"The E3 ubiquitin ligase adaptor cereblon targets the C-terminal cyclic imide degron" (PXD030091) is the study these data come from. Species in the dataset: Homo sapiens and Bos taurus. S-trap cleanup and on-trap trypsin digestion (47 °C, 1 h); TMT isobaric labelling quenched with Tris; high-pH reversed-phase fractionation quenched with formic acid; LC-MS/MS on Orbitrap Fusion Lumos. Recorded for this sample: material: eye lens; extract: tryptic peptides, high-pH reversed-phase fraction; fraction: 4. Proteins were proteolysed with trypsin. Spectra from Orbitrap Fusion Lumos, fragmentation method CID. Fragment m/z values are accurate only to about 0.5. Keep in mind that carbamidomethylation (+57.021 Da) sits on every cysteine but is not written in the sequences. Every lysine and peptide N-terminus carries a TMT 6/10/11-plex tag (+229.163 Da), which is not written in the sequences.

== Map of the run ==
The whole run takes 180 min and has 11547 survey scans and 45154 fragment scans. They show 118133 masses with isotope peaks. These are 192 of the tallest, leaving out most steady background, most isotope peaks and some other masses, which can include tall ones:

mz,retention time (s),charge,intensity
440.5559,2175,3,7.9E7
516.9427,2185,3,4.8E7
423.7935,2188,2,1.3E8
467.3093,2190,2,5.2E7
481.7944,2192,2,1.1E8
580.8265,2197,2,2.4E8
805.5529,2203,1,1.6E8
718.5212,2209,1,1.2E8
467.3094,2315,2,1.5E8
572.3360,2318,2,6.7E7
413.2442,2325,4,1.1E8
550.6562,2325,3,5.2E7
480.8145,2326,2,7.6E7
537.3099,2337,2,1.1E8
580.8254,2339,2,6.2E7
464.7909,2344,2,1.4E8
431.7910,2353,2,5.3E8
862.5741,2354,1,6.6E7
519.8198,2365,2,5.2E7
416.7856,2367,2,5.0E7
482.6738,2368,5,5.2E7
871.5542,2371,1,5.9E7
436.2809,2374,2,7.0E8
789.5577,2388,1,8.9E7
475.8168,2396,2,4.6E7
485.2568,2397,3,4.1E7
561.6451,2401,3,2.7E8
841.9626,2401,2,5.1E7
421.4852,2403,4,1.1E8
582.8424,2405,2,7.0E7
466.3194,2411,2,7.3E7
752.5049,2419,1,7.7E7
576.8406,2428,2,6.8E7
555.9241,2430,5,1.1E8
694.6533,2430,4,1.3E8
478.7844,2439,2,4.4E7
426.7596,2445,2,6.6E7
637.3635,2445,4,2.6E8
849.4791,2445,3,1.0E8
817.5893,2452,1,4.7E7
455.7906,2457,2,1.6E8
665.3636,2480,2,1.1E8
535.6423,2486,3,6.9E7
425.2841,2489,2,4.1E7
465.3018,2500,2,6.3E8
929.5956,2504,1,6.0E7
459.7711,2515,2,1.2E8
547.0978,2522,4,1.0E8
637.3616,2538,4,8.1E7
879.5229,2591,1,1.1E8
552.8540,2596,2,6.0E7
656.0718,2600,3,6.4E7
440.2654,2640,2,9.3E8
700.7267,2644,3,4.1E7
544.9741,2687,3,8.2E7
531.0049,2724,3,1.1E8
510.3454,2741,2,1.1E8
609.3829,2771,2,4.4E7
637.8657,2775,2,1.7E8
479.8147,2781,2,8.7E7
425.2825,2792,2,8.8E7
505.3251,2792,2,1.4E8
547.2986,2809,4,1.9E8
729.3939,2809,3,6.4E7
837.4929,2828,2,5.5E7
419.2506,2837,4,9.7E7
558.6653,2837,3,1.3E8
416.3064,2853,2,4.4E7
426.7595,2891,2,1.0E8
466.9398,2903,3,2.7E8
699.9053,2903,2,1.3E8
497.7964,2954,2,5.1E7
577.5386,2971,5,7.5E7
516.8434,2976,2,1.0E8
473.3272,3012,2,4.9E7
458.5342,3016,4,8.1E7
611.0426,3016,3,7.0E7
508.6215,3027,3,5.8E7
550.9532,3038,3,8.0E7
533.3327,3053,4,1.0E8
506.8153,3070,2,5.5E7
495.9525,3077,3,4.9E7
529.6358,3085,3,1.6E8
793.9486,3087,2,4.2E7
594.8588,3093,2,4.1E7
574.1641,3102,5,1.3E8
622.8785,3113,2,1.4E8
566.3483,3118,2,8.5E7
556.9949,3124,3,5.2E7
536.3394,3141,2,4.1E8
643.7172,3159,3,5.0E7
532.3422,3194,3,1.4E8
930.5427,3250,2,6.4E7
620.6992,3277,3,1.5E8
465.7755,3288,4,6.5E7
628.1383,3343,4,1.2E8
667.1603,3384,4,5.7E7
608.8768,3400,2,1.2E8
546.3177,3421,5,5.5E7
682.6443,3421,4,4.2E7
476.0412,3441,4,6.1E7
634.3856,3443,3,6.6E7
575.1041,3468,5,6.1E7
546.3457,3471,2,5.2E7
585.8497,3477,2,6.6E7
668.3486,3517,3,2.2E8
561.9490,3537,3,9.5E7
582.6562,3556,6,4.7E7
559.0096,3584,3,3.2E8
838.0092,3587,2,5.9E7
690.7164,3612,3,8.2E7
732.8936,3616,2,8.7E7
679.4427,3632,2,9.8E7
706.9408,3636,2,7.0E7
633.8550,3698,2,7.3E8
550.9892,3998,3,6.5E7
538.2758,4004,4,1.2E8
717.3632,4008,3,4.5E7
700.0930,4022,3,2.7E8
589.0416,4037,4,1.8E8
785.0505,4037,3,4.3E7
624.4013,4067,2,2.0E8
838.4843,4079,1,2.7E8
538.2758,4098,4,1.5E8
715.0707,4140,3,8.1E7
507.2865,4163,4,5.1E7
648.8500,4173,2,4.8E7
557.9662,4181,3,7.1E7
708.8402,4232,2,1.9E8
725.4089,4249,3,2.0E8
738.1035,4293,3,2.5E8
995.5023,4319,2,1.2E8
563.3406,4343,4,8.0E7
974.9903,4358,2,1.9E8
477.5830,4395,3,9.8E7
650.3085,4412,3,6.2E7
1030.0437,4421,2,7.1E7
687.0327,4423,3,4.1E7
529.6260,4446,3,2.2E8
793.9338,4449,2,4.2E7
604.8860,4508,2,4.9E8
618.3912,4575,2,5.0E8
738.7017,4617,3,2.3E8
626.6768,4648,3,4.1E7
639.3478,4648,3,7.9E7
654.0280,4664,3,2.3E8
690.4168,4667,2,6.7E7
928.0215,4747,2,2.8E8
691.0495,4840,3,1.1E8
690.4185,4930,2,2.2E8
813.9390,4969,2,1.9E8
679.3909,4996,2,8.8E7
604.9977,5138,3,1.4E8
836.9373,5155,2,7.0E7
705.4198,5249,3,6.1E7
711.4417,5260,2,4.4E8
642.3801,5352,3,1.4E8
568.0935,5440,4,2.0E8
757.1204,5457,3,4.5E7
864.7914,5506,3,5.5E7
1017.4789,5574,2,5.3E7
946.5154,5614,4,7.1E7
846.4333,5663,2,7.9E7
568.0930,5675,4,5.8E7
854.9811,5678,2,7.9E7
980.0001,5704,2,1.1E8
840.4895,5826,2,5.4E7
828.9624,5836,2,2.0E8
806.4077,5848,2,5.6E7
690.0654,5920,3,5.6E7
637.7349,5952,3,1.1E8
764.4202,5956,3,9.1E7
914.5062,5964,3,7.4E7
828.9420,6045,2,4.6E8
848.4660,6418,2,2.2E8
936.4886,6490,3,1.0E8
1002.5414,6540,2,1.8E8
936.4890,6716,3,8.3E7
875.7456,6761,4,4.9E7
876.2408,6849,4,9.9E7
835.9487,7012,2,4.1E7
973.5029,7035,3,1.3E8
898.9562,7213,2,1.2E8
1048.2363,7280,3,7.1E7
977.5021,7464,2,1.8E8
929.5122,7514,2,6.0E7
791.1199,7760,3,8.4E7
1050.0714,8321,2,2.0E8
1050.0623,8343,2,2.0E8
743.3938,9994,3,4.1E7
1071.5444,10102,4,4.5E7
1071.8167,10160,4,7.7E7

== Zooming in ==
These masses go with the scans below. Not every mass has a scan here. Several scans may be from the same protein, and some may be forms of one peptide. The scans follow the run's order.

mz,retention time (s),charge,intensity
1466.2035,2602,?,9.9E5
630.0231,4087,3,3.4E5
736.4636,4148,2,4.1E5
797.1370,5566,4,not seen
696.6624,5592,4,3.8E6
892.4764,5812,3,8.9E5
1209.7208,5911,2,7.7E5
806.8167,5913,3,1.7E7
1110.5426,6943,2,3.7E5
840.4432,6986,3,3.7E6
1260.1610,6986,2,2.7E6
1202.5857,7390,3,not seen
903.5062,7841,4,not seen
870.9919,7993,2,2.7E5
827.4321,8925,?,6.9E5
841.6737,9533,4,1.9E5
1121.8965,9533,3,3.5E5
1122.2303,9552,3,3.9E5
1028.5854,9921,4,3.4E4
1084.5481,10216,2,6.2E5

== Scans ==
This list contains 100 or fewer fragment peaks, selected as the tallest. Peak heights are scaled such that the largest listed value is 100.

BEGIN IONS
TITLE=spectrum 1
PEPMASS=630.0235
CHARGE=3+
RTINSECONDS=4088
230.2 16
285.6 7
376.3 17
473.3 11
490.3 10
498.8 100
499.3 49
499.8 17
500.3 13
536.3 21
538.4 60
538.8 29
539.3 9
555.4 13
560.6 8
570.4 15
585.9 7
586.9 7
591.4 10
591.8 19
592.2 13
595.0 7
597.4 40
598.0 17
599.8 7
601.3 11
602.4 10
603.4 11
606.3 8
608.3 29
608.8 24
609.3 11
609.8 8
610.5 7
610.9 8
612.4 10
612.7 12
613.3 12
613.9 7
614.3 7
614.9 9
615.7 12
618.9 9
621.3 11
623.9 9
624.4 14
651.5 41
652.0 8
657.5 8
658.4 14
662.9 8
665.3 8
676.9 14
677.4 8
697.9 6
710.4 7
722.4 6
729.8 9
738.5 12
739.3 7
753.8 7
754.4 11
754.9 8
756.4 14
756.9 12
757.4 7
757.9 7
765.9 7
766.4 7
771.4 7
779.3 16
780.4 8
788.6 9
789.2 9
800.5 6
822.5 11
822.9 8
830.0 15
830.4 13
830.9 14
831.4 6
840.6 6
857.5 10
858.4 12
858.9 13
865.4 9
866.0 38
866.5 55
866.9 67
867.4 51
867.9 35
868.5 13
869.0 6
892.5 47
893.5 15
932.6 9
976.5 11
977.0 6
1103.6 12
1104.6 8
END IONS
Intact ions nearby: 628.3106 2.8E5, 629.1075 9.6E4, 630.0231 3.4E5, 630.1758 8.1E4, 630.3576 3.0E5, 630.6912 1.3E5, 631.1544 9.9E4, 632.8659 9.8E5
What each peak is:
y1 +K	376.3
y2 +C	536.3
y3 +E	665.3
y4 +N	779.3
y5 +I	892.5
y8²⁺ +FKD	756.4
b4²⁺	498.8
b5²⁺ +I	555.4
b6²⁺ +N	612.7
b7²⁺ +E	676.9
y4 M+1	780.4
y5 M+1	893.5
Interpretation: FFKDINECK
Est. probability: 99%
Alternative assignments: n/a

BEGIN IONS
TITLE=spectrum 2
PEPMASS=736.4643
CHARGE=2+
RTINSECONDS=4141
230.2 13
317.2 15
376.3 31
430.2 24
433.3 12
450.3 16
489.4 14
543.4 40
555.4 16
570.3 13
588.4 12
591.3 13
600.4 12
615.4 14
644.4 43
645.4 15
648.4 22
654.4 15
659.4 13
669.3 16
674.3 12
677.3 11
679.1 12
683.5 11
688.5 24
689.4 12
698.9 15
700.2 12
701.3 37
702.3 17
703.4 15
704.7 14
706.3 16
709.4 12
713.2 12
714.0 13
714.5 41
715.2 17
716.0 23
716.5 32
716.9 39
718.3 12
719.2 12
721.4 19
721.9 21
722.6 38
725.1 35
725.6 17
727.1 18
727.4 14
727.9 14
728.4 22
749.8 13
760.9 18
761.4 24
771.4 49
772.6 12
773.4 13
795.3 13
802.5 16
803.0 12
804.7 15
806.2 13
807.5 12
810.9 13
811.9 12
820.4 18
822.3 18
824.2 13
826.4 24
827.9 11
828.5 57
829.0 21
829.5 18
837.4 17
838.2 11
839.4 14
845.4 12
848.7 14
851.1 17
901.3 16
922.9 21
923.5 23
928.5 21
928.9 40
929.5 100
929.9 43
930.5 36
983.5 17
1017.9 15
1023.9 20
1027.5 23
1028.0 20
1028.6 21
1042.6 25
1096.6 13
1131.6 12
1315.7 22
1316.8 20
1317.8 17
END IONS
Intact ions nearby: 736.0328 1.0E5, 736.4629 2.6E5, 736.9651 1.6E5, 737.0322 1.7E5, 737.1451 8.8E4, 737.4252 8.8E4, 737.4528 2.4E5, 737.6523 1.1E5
What each peak is:
y1 +K	376.3
y2 +L	489.4
y4 +GQ	674.3
y5 +P	771.4
y6 +G	828.5
y7 +T	929.5
y8 +L	1042.6
b1 +S	317.2
b2 +L	430.2
b3 +L	543.4
b4 +T	644.4
b5 +G	701.3
b8 +PGQ	983.5
b9 +L	1096.6
precursor-H2O²⁺	727.4
b4 M+1	645.4
b5 M+1	702.3
y5 M+1	772.6
Interpretation: SLLTGPGQLK
Est. probability: 99%
Alternative assignments: n/a

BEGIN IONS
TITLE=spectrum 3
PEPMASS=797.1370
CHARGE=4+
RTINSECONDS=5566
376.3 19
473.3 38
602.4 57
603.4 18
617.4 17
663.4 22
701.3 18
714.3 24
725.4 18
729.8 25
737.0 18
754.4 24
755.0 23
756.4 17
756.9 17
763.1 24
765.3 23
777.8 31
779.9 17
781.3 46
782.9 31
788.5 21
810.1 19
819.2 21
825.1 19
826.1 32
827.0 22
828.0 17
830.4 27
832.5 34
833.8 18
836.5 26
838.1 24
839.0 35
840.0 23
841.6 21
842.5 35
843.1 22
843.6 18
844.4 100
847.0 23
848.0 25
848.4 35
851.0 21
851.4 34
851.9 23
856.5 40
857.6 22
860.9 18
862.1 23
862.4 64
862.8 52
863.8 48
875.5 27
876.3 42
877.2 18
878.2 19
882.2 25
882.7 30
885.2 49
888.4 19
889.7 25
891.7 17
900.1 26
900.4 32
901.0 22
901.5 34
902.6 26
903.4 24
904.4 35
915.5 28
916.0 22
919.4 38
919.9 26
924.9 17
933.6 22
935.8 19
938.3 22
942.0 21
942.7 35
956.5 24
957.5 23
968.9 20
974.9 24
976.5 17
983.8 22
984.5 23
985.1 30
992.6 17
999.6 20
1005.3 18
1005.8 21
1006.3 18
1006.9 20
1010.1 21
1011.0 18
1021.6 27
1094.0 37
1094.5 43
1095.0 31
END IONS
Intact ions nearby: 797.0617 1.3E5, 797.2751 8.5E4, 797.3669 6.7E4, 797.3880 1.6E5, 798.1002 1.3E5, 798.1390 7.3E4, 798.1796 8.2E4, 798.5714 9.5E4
What each peak is: no assignments
Interpretation: no confident match

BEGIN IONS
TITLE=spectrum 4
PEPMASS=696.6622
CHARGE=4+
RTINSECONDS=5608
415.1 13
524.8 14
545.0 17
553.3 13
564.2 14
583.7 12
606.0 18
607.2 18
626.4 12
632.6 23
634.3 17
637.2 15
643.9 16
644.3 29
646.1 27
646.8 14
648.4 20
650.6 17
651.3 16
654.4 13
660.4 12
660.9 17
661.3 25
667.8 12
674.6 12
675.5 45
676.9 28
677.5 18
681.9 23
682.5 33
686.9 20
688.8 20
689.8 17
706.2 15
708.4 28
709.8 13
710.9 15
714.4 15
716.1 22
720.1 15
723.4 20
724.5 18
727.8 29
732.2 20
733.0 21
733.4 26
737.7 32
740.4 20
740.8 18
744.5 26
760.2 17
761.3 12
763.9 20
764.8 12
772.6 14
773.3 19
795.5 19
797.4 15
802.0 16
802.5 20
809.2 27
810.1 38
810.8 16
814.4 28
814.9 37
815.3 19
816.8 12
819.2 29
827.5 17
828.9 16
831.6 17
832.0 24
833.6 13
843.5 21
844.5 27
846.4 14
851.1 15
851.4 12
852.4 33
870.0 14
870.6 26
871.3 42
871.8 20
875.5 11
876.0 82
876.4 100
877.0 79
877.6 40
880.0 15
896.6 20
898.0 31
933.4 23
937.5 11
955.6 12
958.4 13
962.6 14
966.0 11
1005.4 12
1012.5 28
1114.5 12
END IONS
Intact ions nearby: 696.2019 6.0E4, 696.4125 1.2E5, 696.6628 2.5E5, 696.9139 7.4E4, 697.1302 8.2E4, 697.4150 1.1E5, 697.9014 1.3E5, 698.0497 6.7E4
What each peak is: no assignments
Interpretation: no reliable match

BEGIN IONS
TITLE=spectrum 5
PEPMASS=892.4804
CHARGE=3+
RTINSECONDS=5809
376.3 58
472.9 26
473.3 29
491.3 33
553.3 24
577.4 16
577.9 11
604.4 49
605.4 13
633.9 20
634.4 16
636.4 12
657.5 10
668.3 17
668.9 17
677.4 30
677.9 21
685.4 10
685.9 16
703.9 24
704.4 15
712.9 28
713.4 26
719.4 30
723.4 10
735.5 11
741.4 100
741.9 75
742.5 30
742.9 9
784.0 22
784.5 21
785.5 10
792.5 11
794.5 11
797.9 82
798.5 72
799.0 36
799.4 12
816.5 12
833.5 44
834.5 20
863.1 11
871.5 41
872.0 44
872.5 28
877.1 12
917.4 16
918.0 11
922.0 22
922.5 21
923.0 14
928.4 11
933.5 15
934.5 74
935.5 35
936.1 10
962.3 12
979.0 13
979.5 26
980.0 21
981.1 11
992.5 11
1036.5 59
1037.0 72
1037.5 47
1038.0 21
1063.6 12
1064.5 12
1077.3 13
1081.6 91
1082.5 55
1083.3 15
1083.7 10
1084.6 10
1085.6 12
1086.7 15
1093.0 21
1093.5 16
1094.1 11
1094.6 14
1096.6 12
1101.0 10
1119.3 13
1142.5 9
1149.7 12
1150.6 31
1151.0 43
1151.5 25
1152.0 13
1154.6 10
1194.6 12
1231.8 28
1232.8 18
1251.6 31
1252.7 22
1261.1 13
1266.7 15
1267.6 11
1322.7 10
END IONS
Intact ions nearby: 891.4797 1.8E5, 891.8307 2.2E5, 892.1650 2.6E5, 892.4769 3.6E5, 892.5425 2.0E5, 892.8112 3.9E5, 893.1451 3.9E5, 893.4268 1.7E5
What each peak is:
y1 +K	376.3
y2 +D	491.3
y3 +I	604.4
y4 +D	719.4
y5 +N	833.5
y6 +T	934.5
y7 +F	1081.6
y8 +I	1194.6
y9 +G	1251.6
y10 +A	1322.7
b4	685.4
b6 +TF	933.5
b7 +Y	1096.6
b8²⁺ +G	577.4
b9 +L	1266.7
b9²⁺	633.9
b10²⁺ +S	677.4
b11²⁺ +A	712.9
b12²⁺ +G	741.4
b13²⁺ +I	797.9
b14²⁺ +F	871.5
b15²⁺ +T	922.0
b16²⁺ +N	979.0
b17²⁺ +D	1037.0
b18²⁺ +I	1093.0
b19²⁺ +D	1151.0
y2-H2O	473.3
y5-NH3	816.5
y7-H2O	1063.6
b3-H2O	553.3
a4	657.5
b4-NH3 or b10-H2O²⁺	668.3
y3 M+1	605.4
y5 M+1	834.5
y6 M+1	935.5
y7 M+1	1082.5
y9 M+1	1252.7
b9 M+1	1267.6
Interpretation: RANNTFYGLSAGIFTNDIDK
Est. probability: 99%
Alternative assignments: n/a

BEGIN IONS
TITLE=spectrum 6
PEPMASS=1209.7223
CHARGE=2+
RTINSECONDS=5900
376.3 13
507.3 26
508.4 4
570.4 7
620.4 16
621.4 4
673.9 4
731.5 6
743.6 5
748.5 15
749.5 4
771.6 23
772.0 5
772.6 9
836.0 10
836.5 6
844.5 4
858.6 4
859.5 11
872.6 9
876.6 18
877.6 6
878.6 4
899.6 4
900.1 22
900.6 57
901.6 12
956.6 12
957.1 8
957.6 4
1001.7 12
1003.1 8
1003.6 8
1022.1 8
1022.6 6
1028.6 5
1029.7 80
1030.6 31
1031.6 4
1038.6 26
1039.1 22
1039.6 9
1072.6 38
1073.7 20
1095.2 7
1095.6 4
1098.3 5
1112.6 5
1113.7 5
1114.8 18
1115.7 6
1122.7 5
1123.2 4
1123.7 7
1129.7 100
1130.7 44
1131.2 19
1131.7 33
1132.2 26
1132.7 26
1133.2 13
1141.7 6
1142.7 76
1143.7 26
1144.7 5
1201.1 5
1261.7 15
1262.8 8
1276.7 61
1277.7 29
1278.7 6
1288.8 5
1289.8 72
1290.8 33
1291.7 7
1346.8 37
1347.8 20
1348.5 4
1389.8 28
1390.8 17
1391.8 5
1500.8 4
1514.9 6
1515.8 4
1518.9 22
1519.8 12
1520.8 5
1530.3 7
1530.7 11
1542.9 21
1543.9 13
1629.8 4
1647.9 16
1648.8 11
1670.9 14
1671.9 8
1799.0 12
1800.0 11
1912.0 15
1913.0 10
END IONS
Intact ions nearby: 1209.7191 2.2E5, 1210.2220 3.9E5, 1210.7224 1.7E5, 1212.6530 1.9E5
What each peak is:
y1 +K	376.3
y2 +M	507.3
y3 +I	620.4
y4 +Q	748.5
y5 +Q	876.6
y7 +PV	1072.6
y8 +G	1129.7
y9 +F	1276.7
y10 +I	1389.8
y11 +E	1518.9
y12 +E	1647.9
y13²⁺ +K	1003.6
y14²⁺ +A	1038.6
b3 +IAK	771.6
b4 +E	900.6
b5 +E	1029.7
b6 +I	1142.7
b7 +F	1289.8
b8 +G	1346.8
b8²⁺	673.9
b10 +PV	1542.9
b11 +Q	1670.9
b11²⁺	836.0
b12 +Q	1799.0
b12²⁺	900.1
b13 +I	1912.0
b13²⁺	956.6
b14²⁺ +M	1022.1
y4-NH3	731.5
y5-H2O	858.6
y5-NH3	859.5
y8-NH3	1112.6
y11-H2O	1500.8
y12-H2O	1629.8
a3	743.6
a4	872.6
a5	1001.7
a6	1114.8
a10	1514.9
y2 M+1	508.4
y3 M+1	621.4
y4 M+1	749.5
y5 M+1	877.6
b4 M+1	901.6
b5 M+1	1030.6
y7 M+1	1073.7
y8 M+1	1130.7
b6 M+1	1143.7
y9 M+1	1277.7
b7 M+1	1290.8
b8 M+1	1347.8
y10 M+1	1390.8
y11 M+1	1519.8
b10 M+1	1543.9
y12 M+1	1648.8
b11 M+1	1671.9
b12 M+1	1800.0
b13 M+1	1913.0
Interpretation: IAKEEIFGPVQQIMK
Est. probability: 99%
Alternative assignments: n/a

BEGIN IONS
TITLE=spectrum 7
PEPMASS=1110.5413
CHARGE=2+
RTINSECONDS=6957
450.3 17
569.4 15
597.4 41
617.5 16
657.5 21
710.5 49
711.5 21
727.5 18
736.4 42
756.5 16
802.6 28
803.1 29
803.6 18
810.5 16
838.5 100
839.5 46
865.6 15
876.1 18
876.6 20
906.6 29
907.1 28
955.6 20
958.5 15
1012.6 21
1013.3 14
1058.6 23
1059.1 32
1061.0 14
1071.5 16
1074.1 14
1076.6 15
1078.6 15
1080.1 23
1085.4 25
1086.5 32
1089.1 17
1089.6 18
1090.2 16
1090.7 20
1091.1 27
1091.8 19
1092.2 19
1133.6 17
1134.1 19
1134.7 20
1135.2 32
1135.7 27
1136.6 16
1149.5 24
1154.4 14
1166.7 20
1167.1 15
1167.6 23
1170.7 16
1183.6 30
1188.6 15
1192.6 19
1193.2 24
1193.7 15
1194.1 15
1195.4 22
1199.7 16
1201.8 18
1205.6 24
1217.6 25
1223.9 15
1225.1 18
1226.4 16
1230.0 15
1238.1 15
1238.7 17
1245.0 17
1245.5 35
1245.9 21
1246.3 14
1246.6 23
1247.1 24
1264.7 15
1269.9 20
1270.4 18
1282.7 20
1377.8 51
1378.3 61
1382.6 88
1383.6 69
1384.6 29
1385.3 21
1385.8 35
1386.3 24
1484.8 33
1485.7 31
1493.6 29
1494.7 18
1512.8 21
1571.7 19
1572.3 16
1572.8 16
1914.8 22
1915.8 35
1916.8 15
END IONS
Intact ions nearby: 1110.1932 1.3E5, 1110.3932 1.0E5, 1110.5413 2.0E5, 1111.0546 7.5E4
What each peak is:
y6	736.4
y9 +FSD	1085.4
y12 +PTV	1382.6
b2 +GY	450.3
b3 +F	597.4
b4 +I	710.5
b5 +Q	838.5
b8 +PTV	1135.7
b9 +F	1282.7
b11 +SD	1484.8
b15	1914.8
b9-H2O	1264.7
a3	569.4
a5	810.5
b4 M+1	711.5
b5 M+1	839.5
b8 M+1	1136.6
y12 M+1	1383.6
b11 M+1	1485.7
Interpretation: GYFIQPTVFSDVTDDMR
Est. probability: 99%
Alternative assignments: n/a

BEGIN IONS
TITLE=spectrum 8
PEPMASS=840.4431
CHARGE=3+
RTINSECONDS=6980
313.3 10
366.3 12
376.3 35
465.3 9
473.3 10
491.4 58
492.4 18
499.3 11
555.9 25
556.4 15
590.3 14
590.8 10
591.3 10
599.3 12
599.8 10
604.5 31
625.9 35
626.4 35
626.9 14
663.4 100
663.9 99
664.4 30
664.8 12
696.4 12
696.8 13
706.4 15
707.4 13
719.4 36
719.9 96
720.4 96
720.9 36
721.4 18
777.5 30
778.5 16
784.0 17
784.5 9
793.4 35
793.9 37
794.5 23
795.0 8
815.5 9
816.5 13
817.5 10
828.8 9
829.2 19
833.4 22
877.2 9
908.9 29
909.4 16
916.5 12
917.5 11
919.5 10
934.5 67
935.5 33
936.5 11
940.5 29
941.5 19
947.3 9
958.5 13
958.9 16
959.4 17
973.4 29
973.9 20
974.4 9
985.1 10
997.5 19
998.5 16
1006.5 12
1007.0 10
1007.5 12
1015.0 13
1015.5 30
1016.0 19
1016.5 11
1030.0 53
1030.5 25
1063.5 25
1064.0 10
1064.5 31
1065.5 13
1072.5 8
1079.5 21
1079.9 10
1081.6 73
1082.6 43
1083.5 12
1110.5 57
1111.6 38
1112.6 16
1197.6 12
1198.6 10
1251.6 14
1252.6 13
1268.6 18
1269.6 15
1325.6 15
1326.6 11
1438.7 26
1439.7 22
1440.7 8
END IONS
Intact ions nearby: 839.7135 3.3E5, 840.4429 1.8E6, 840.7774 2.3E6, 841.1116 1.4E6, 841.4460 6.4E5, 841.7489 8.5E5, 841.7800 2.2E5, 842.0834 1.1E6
Against scan 5, this peptide measures about 156.11 Da lighter. Shared peaks include scan 5's y1, y2, y3, y4, y5, y6 and y7. Moved by the same mass, divided by the ion's charge: that scan's b6 to 777.5 (b5 here), b7 to 940.5 (b6 here), b10²⁺ to 599.3 (b9²⁺ here), b12²⁺ to 663.4 (b11²⁺ here), b13²⁺ to 719.9 (b12²⁺ here).
What each peak is:
y1 +K	376.3
y2 +D	491.4
y3 +I	604.5
y4 +D	719.4
y5 +N	833.4
y6 +T	934.5
y7 +F	1081.6
y9²⁺ +GI	626.4
b5	777.5
b6 +Y	940.5
b7 +G	997.5
b9 +LS	1197.6
b9²⁺	599.3
b10 +A	1268.6
b11 +G	1325.6
b11²⁺	663.4
b12 +I	1438.7
b12²⁺	719.9
b13²⁺ +F	793.4
b16²⁺ +TND	958.5
b17²⁺ +I	1015.5
b18²⁺ +D	1072.5
y2-H2O	473.3
y5-H2O	815.5
y5-NH3	816.5
b18-H2O²⁺ or y7-H2O	1063.5
b8 or y18²⁺	1110.5
y2 M+1	492.4
b5 M+1	778.5
y6 M+1	935.5
b6 M+1	941.5
y7 M+1	1082.6
b9 M+1	1198.6
b10 M+1	1269.6
b11 M+1	1326.6
b12 M+1	1439.7
Interpretation: ANNTFYGLSAGIFTNDIDK
Est. probability: 99%
Alternative assignments: n/a

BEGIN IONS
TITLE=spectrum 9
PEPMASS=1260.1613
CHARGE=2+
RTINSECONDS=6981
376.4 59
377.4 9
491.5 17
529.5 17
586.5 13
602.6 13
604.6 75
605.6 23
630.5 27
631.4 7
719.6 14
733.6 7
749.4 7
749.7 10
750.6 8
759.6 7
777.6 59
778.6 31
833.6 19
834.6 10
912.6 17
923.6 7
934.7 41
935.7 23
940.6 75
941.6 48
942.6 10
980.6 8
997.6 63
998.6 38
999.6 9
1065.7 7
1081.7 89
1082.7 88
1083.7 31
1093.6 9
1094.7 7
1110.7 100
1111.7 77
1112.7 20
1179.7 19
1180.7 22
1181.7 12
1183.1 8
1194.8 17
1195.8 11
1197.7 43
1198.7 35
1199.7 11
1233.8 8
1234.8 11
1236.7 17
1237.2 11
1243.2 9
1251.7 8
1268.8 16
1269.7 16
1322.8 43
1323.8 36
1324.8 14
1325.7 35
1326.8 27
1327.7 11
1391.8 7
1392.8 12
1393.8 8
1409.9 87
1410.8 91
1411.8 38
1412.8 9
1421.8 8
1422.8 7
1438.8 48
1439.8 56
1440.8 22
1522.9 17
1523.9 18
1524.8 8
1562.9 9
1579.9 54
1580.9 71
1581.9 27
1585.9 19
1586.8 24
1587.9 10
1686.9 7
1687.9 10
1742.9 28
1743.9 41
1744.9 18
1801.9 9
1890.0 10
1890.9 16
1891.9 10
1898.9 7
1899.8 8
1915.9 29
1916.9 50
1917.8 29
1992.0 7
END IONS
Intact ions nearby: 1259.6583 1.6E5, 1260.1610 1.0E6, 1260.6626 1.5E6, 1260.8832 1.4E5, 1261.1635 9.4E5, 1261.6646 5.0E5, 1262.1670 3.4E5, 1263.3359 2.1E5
Same neutral mass as scan 8, in a different charge state and at about the same time. Shared peaks include scan 8's b12, y1, y2, y3, y4, y5, y6 and y7.
What each peak is:
y1 +K	376.4
y2 +D	491.5
y3 +I	604.6
y4 +D	719.6
y5 +N	833.6
y6 +T	934.7
y7 +F	1081.7
y8 +I	1194.8
y10 +AG	1322.8
y11 +S	1409.9
y12 +L	1522.9
y13 +G	1579.9
y14 +Y	1742.9
b3 +ANN	529.5
b4 +T	630.5
b5 +F	777.6
b6 +Y	940.6
b7 +G	997.6
b8 +L	1110.7
b9 +S	1197.7
b10 +A	1268.8
b11 +G	1325.7
b12 +I	1438.8
b13 +F	1585.9
b14 +T	1686.9
b16 +ND	1915.9
y3-H2O	586.5
y9-H2O	1233.8
y9-NH3	1234.8
y11-H2O	1391.8
y11-NH3	1392.8
b5-H2O	759.6
b6-NH3	923.6
b7-NH3	980.6
b8-NH3	1093.6
b9-H2O	1179.7
b9-NH3	1180.7
b12-NH3	1421.8
a4	602.6
a5	749.4
a6	912.6
y1 M+1	377.4
y3 M+1	605.6
b4 M+1	631.4
b5 M+1	778.6
y5 M+1	834.6
y6 M+1	935.7
b6 M+1	941.6
b7 M+1	998.6
b8-NH3 M+1	1094.7
b8 M+1	1111.7
b9-NH3 M+1	1181.7
y8 M+1	1195.8
b9 M+1	1198.7
b10 M+1	1269.7
y10 M+1	1323.8
b11 M+1	1326.8
y11-NH3 M+1	1393.8
b12-NH3 M+1	1422.8
y12 M+1	1523.9
Interpretation: ANNTFYGLSAGIFTNDIDK
Est. probability: 99%
Alternative assignments: n/a

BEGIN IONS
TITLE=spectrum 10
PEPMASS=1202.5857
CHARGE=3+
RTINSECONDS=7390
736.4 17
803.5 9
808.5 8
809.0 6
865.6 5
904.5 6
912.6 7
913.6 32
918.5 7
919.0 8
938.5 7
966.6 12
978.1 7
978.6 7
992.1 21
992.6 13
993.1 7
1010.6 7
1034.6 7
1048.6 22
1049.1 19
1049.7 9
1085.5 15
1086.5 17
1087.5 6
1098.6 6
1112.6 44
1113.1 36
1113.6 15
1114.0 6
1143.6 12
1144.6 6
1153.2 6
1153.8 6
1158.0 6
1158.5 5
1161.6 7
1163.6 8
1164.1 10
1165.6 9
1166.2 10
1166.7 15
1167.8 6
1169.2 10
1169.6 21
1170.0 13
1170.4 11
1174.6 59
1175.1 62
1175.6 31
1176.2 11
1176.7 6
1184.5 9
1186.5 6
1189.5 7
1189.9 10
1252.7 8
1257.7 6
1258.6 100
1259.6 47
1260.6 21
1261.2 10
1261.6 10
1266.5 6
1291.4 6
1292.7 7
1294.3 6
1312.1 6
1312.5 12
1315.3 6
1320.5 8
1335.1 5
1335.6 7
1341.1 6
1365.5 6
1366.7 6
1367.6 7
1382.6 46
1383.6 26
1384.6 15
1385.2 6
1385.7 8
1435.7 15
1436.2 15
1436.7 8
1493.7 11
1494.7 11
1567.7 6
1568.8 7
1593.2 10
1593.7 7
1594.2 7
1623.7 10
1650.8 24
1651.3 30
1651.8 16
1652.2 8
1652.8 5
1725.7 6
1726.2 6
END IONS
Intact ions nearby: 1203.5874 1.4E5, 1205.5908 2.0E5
Compared with scan 7, this peptide measures about 1385.67 Da heavier. Shared peaks include that scan's y6, y9 and y12.
What each peak is:
y6	736.4
y8 +SD	938.5
y9 +F	1085.5
y10 +V	1184.5
y12 +PT	1382.6
y18²⁺	1174.6
y26²⁺	1567.7
b8	1086.5
b9 +G	1143.6
b10 +N[Deamidated]	1258.6
b11²⁺ +K	808.5
b14²⁺ +GYF	992.1
b15²⁺ +I	1048.6
b16²⁺ +Q	1112.6
b22²⁺	1435.7
b25²⁺ +VTD	1593.2
b26²⁺ +D	1651.3
y13-NH3	1493.7
y18-H2O²⁺	1165.6
b6 or y14-H2O²⁺	803.5
b8 M+1	1087.5
b9 M+1	1144.6
b10 M+1	1259.6
y12 M+1	1383.6
y13-NH3 M+1	1494.7
Interpretation: LECGGGPWGN[Deamidated]KGYFIQPTVFSDVTDDMR
Est. probability: 99%
Alternative assignments: n/a

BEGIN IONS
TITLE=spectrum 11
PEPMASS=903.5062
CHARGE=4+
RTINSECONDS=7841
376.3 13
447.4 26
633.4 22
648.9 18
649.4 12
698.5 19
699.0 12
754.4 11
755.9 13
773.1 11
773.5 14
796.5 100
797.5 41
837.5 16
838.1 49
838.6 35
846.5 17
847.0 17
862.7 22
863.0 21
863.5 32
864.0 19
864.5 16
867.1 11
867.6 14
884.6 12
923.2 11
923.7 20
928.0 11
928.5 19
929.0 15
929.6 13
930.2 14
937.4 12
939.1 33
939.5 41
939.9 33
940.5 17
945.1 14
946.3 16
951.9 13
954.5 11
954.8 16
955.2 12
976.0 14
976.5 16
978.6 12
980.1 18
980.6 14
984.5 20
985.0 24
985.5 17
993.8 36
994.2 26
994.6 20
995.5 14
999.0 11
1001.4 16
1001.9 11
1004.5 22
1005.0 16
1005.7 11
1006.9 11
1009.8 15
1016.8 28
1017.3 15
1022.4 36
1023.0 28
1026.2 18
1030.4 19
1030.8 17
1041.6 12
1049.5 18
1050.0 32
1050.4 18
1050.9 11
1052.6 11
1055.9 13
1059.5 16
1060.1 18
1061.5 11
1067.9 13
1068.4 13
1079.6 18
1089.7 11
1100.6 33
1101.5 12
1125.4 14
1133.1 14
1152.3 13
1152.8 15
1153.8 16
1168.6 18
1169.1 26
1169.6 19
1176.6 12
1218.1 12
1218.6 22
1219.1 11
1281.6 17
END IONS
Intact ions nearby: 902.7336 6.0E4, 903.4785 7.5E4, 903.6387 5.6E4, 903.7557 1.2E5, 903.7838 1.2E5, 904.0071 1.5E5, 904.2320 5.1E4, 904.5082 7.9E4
What each peak is:
y1 +K	376.3
y2 +A	447.4
y4 +SV	633.4
y5 +Y	796.5
y9	1176.6
y19³⁺	838.1
b6	884.6
b8 +TD	1100.6
b22³⁺	939.5
b23³⁺ +Y	993.8
y5 M+1	797.5
b8 M+1	1101.5
Interpretation: DLEALLTDKSFIGQQFAVGSHVYSVAK
Est. probability: 99%
Alternative assignments: n/a

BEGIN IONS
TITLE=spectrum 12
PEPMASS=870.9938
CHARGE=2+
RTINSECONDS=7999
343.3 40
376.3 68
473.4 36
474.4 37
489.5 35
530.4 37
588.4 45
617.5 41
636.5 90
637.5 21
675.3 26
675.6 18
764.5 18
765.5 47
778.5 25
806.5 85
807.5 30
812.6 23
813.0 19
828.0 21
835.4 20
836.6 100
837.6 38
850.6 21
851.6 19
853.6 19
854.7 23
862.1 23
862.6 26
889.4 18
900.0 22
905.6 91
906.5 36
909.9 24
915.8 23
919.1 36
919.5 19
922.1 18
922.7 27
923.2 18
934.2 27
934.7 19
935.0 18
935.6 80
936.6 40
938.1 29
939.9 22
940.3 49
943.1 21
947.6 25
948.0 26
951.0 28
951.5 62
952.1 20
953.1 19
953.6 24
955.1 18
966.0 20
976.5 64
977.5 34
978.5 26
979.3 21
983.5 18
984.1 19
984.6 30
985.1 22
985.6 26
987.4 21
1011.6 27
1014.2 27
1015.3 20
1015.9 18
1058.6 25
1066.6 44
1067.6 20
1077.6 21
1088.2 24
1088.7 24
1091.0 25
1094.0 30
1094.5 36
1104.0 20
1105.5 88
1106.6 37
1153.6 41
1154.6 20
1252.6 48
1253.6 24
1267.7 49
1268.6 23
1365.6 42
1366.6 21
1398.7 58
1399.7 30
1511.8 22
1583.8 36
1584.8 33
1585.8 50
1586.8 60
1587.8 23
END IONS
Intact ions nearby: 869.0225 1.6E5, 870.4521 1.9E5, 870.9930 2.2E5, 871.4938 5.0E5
What each peak is:
y1 +K	376.3
y2 +L	489.5
y3 +F	636.5
y4 +E	765.5
y5 +A	836.6
y6 +V	935.6
y7 +M	1066.6
y8 +S	1153.6
y9 +N	1267.7
y10 +M	1398.7
b1 +L	343.3
b2 +M	474.4
b3 +N	588.4
b4 +S	675.3
b5 +M	806.5
b6 +V	905.6
b7 +A	976.5
b8 +E	1105.5
b9 +F	1252.6
b10 +L	1365.6
precursor-H2O²⁺	862.1
y3 M+1	637.5
b5 M+1	807.5
y5 M+1	837.6
b6 M+1	906.5
y6 M+1	936.6
b7 M+1	977.5
y7 M+1	1067.6
b8 M+1	1106.6
y8 M+1	1154.6
b9 M+1	1253.6
y9 M+1	1268.6
b10 M+1	1366.6
y10 M+1	1399.7
Interpretation: LMNSMVAEFLK
Est. probability: 99%
Alternative assignments: n/a

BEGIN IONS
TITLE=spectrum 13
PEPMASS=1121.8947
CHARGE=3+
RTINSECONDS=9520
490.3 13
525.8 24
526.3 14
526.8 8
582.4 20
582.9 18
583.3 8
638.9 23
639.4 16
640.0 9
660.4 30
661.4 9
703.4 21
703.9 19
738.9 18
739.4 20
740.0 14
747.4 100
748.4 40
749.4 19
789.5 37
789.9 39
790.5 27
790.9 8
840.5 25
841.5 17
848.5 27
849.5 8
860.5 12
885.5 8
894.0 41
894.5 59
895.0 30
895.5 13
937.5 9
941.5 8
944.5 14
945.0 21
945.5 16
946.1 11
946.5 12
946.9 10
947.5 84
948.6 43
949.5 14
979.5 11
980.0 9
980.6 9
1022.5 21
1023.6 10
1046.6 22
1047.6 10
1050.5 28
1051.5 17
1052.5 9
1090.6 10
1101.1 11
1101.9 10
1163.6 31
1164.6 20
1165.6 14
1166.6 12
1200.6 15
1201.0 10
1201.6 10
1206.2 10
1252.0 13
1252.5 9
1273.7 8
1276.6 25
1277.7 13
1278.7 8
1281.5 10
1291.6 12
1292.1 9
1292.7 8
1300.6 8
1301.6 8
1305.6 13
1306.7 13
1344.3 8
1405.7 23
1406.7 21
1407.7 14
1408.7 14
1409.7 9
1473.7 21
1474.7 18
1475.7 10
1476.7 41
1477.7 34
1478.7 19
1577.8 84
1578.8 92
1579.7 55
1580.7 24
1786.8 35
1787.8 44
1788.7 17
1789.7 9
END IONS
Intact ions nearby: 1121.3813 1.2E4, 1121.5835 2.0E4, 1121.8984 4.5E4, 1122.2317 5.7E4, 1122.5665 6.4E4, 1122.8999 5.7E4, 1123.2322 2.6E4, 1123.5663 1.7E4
What each peak is:
y6	660.4
y7 +S	747.4
y8 +L	860.5
y9 +S	947.5
y10 +V	1046.6
y12 +CV	1305.6
y14 +PA	1473.7
y17 +PDT	1786.8
y17²⁺	894.0
y18²⁺ +T	944.5
y19²⁺ +A	980.0
y27²⁺	1408.7
b6	848.5
b7 +M	979.5
b8 +A	1050.5
b9 +L	1163.6
b10 +L	1276.6
b11 +E	1405.7
b12 +A	1476.7
b13 +T	1577.8
b13²⁺	789.5
b22²⁺	1252.5
a8	1022.5
y21²⁺ or b19-H2O²⁺	1101.1
y6 M+1	661.4
y7 M+1	748.4
b6 M+1	849.5
y9 M+1	948.6
y10 M+1	1047.6
b8 M+1	1051.5
b9 M+1	1164.6
b10 M+1	1277.7
y12 M+1	1306.7
b11 M+1	1406.7
y14 M+1	1474.7
b12 M+1	1477.7
b13 M+1	1578.8
y17 M+1	1787.8
Interpretation: MGMEAVMALLEATPDTPACVVSLSGNQSVR
Est. probability: 99%
Alternative assignments: n/a

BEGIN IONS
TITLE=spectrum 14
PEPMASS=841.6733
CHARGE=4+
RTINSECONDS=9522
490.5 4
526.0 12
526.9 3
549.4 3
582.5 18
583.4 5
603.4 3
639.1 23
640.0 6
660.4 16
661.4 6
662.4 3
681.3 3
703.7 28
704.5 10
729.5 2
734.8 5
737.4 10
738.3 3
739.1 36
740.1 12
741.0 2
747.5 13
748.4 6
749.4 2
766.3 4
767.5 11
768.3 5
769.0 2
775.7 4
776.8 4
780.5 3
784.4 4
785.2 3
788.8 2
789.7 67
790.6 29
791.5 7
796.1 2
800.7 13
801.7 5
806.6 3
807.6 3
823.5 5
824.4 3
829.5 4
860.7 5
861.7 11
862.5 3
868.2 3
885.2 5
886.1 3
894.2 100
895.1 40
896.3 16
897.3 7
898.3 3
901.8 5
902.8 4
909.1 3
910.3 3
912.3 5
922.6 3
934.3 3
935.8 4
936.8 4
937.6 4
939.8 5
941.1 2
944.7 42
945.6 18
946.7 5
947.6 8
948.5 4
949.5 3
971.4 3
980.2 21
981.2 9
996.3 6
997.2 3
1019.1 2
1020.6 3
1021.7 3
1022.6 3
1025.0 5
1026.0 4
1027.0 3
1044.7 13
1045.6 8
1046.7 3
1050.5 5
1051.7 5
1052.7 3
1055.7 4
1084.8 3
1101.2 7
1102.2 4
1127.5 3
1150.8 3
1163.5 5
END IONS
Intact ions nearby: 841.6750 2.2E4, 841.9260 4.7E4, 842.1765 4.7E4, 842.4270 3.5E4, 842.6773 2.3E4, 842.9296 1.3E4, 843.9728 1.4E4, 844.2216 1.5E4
Same neutral mass as scan 13, in a different charge state and at about the same time. Shared peaks include scan 13's b8, b13²⁺, y6, y7, y9, y17²⁺, y18²⁺ and y19²⁺.
What each peak is:
y5	603.4
y6 +G	660.4
y7 +S	747.5
y9 +SL	947.6
y14²⁺	737.4
y17²⁺ +PDT	894.2
y18²⁺ +T	944.7
y19²⁺ +A	980.2
y20²⁺ +E	1044.7
b3 +MGM	549.4
b8	1050.5
b9²⁺ +L	582.5
b10²⁺ +L	639.1
b11²⁺ +E	703.7
b12²⁺ +A	739.1
b13²⁺ +T	789.7
y6 M+1	661.4
y7 M+1	748.4
y9 M+1	948.5
Interpretation: MGMEAVMALLEATPDTPACVVSLSGNQSVR
Est. probability: 99%
Alternative assignments: n/a

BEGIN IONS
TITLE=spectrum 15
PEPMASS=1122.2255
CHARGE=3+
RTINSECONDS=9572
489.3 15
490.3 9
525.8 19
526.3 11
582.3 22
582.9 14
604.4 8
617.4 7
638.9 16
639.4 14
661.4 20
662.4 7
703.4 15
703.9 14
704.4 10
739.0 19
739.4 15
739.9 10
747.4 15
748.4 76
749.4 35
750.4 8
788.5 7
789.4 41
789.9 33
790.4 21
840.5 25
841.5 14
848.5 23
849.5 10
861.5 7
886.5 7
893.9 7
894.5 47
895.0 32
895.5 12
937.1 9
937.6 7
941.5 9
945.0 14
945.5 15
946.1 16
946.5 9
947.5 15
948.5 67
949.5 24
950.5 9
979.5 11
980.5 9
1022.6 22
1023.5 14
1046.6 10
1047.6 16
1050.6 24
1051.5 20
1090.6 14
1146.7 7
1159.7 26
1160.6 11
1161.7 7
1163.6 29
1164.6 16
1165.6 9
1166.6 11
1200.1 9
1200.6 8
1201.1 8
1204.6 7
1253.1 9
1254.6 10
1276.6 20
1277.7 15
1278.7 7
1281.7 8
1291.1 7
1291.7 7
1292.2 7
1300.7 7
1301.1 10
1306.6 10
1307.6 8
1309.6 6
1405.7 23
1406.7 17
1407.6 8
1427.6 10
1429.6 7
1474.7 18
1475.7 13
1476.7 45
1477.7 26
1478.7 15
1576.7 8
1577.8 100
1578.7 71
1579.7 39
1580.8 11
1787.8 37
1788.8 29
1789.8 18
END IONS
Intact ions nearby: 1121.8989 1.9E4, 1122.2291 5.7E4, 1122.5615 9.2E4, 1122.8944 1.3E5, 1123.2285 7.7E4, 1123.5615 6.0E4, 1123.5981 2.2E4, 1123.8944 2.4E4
Compared with scan 14, the neutral mass is about 0.99 Da heavier. Recurring here: scan 14's b8, b13²⁺, y17²⁺ and y18²⁺.
What each peak is:
y4	489.3
y5 +N[Deamidated]	604.4
y6 +G	661.4
y7 +S	748.4
y8 +L	861.5
y9 +S	948.5
y10 +V	1047.6
y11 +V	1146.7
y12 +C	1306.6
y15²⁺ +TPA	788.5
y17 +PD	1787.8
y17²⁺	894.5
y18²⁺ +T	945.0
b6	848.5
b7 +M	979.5
b8 +A	1050.6
b9 +L	1163.6
b10 +L	1276.6
b11 +E	1405.7
b12 +A	1476.7
b13 +T	1577.8
b13²⁺	789.4
b16²⁺ +PDT	946.1
b20²⁺	1159.7
b23²⁺ +VSL	1309.6
b21-H2O²⁺	1200.1
b26-H2O²⁺	1429.6
a8	1022.6
y14 or y28²⁺	1474.7
y6 M+1	662.4
b6 M+1	849.5
y9 M+1	949.5
b8 M+1	1051.5
b9 M+1	1164.6
b10 M+1	1277.7
y12 M+1	1307.6
b11 M+1	1406.7
b12 M+1	1477.7
b13 M+1	1578.7
y17 M+1	1788.8
Interpretation: MGMEAVMALLEATPDTPACVVSLSGN[Deamidated]QSVR
Est. probability: 70%
Alternative assignments: MGMEAVMALLEATPDTPACVVSLSGNQ[Deamidated]SVR [15%]
Positional isomers that this scan does not fully resolve.

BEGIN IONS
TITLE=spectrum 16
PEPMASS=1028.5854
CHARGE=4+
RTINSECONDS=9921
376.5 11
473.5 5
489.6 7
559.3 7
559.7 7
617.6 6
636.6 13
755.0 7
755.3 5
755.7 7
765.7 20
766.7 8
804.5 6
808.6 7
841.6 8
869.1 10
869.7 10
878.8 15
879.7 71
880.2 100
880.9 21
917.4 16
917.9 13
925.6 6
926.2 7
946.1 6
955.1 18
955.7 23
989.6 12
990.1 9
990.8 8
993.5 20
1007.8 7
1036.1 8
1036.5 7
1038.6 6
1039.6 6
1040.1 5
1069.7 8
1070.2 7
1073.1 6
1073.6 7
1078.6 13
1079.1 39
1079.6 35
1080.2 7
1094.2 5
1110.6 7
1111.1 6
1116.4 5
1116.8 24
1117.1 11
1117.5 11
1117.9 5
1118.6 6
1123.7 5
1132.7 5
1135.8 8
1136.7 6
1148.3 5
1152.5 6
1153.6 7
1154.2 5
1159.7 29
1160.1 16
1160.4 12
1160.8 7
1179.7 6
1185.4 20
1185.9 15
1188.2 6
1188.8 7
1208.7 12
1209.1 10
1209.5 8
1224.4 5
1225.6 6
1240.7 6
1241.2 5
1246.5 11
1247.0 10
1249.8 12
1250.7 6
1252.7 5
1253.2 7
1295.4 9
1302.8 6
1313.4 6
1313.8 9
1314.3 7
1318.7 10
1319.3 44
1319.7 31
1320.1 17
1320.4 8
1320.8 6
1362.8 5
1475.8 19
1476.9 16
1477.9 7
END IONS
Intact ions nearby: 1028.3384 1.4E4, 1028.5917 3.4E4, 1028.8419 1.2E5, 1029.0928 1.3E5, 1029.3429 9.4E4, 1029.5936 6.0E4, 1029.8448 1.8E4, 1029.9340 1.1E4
What each peak is:
y1 +K	376.5
y2 +L	489.6
y3 +F	636.6
y4 +E	765.7
y5 +I	878.8
y6 +E	1007.8
y7 +Q	1135.8
y8 +N	1249.8
y9 +L	1362.8
y10 +L	1475.8
y24³⁺	1185.4
b3 +DVD	559.3
b7	1038.6
b16³⁺	841.6
b17²⁺ +D	1318.7
b17³⁺	879.7
b19³⁺ +LL	955.1
b22³⁺ +NQE	1079.1
b23³⁺ +I	1116.8
b24³⁺ +E	1159.7
b25³⁺ +F	1208.7
b26³⁺ +L	1246.5
b13²⁺ or y6-H2O	989.6
y4 M+1	766.7
y7 M+1	1136.7
y8 M+1	1250.7
y10 M+1	1476.9
Interpretation: DVDNAYMIKVELQSKVDLLNQEIEFLK
Est. probability: 99%
Alternative assignments: n/a

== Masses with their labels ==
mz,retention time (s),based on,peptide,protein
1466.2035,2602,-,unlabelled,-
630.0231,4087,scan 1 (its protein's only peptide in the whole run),FFKDINECK,FBN1 (rests on one peptide)
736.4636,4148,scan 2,SLLTGPGQLK,PGM5
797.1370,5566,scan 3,unlabelled,-
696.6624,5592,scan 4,unlabelled,-
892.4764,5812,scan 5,RANNTFYGLSAGIFTNDIDK,ALDH1A1
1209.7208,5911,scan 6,IAKEEIFGPVQQIMK,ALDH1A1
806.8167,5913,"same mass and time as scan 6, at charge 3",IAKEEIFGPVQQIMK,ALDH1A1
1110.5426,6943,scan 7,GYFIQPTVFSDVTDDMR,ALDH1A1
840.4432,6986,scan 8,ANNTFYGLSAGIFTNDIDK,ALDH1A1
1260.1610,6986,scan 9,ANNTFYGLSAGIFTNDIDK,ALDH1A1
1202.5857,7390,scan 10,LECGGGPWGN[Deamidated]KGYFIQPTVFSDVTDDMR,ALDH1A1
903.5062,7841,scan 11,DLEALLTDKSFIGQQFAVGSHVYSVAK,PGM5
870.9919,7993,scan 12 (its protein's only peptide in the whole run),LMNSMVAEFLK,CAP2 (rests on one peptide)
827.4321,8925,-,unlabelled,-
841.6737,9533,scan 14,MGMEAVMALLEATPDTPACVVSLSGNQSVR,PFKL
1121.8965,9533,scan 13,MGMEAVMALLEATPDTPACVVSLSGNQSVR,PFKL
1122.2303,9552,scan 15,MGMEAVMALLEATPDTPACVVSLSGN[Deamidated]QSVR (site uncertain),PFKL
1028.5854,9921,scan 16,DVDNAYMIKVELQSKVDLLNQEIEFLK,"KRT2 of Homo sapiens (or a close relative), a contaminant"
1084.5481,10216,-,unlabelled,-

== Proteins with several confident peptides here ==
- Scans 2 and 11: 2 peptides of PGM5 protein (PGM5, A6QNJ7). These scans cover residues 215-224 and 449-475 of its 567 residues.
- Scans 5, 6, 7, 8, 9 and 10: 5 peptides of Aldehyde dehydrogenase 1A1 (ALDH1A1, P48644). These scans cover residues 368-410 and 420-439 of its 501 residues.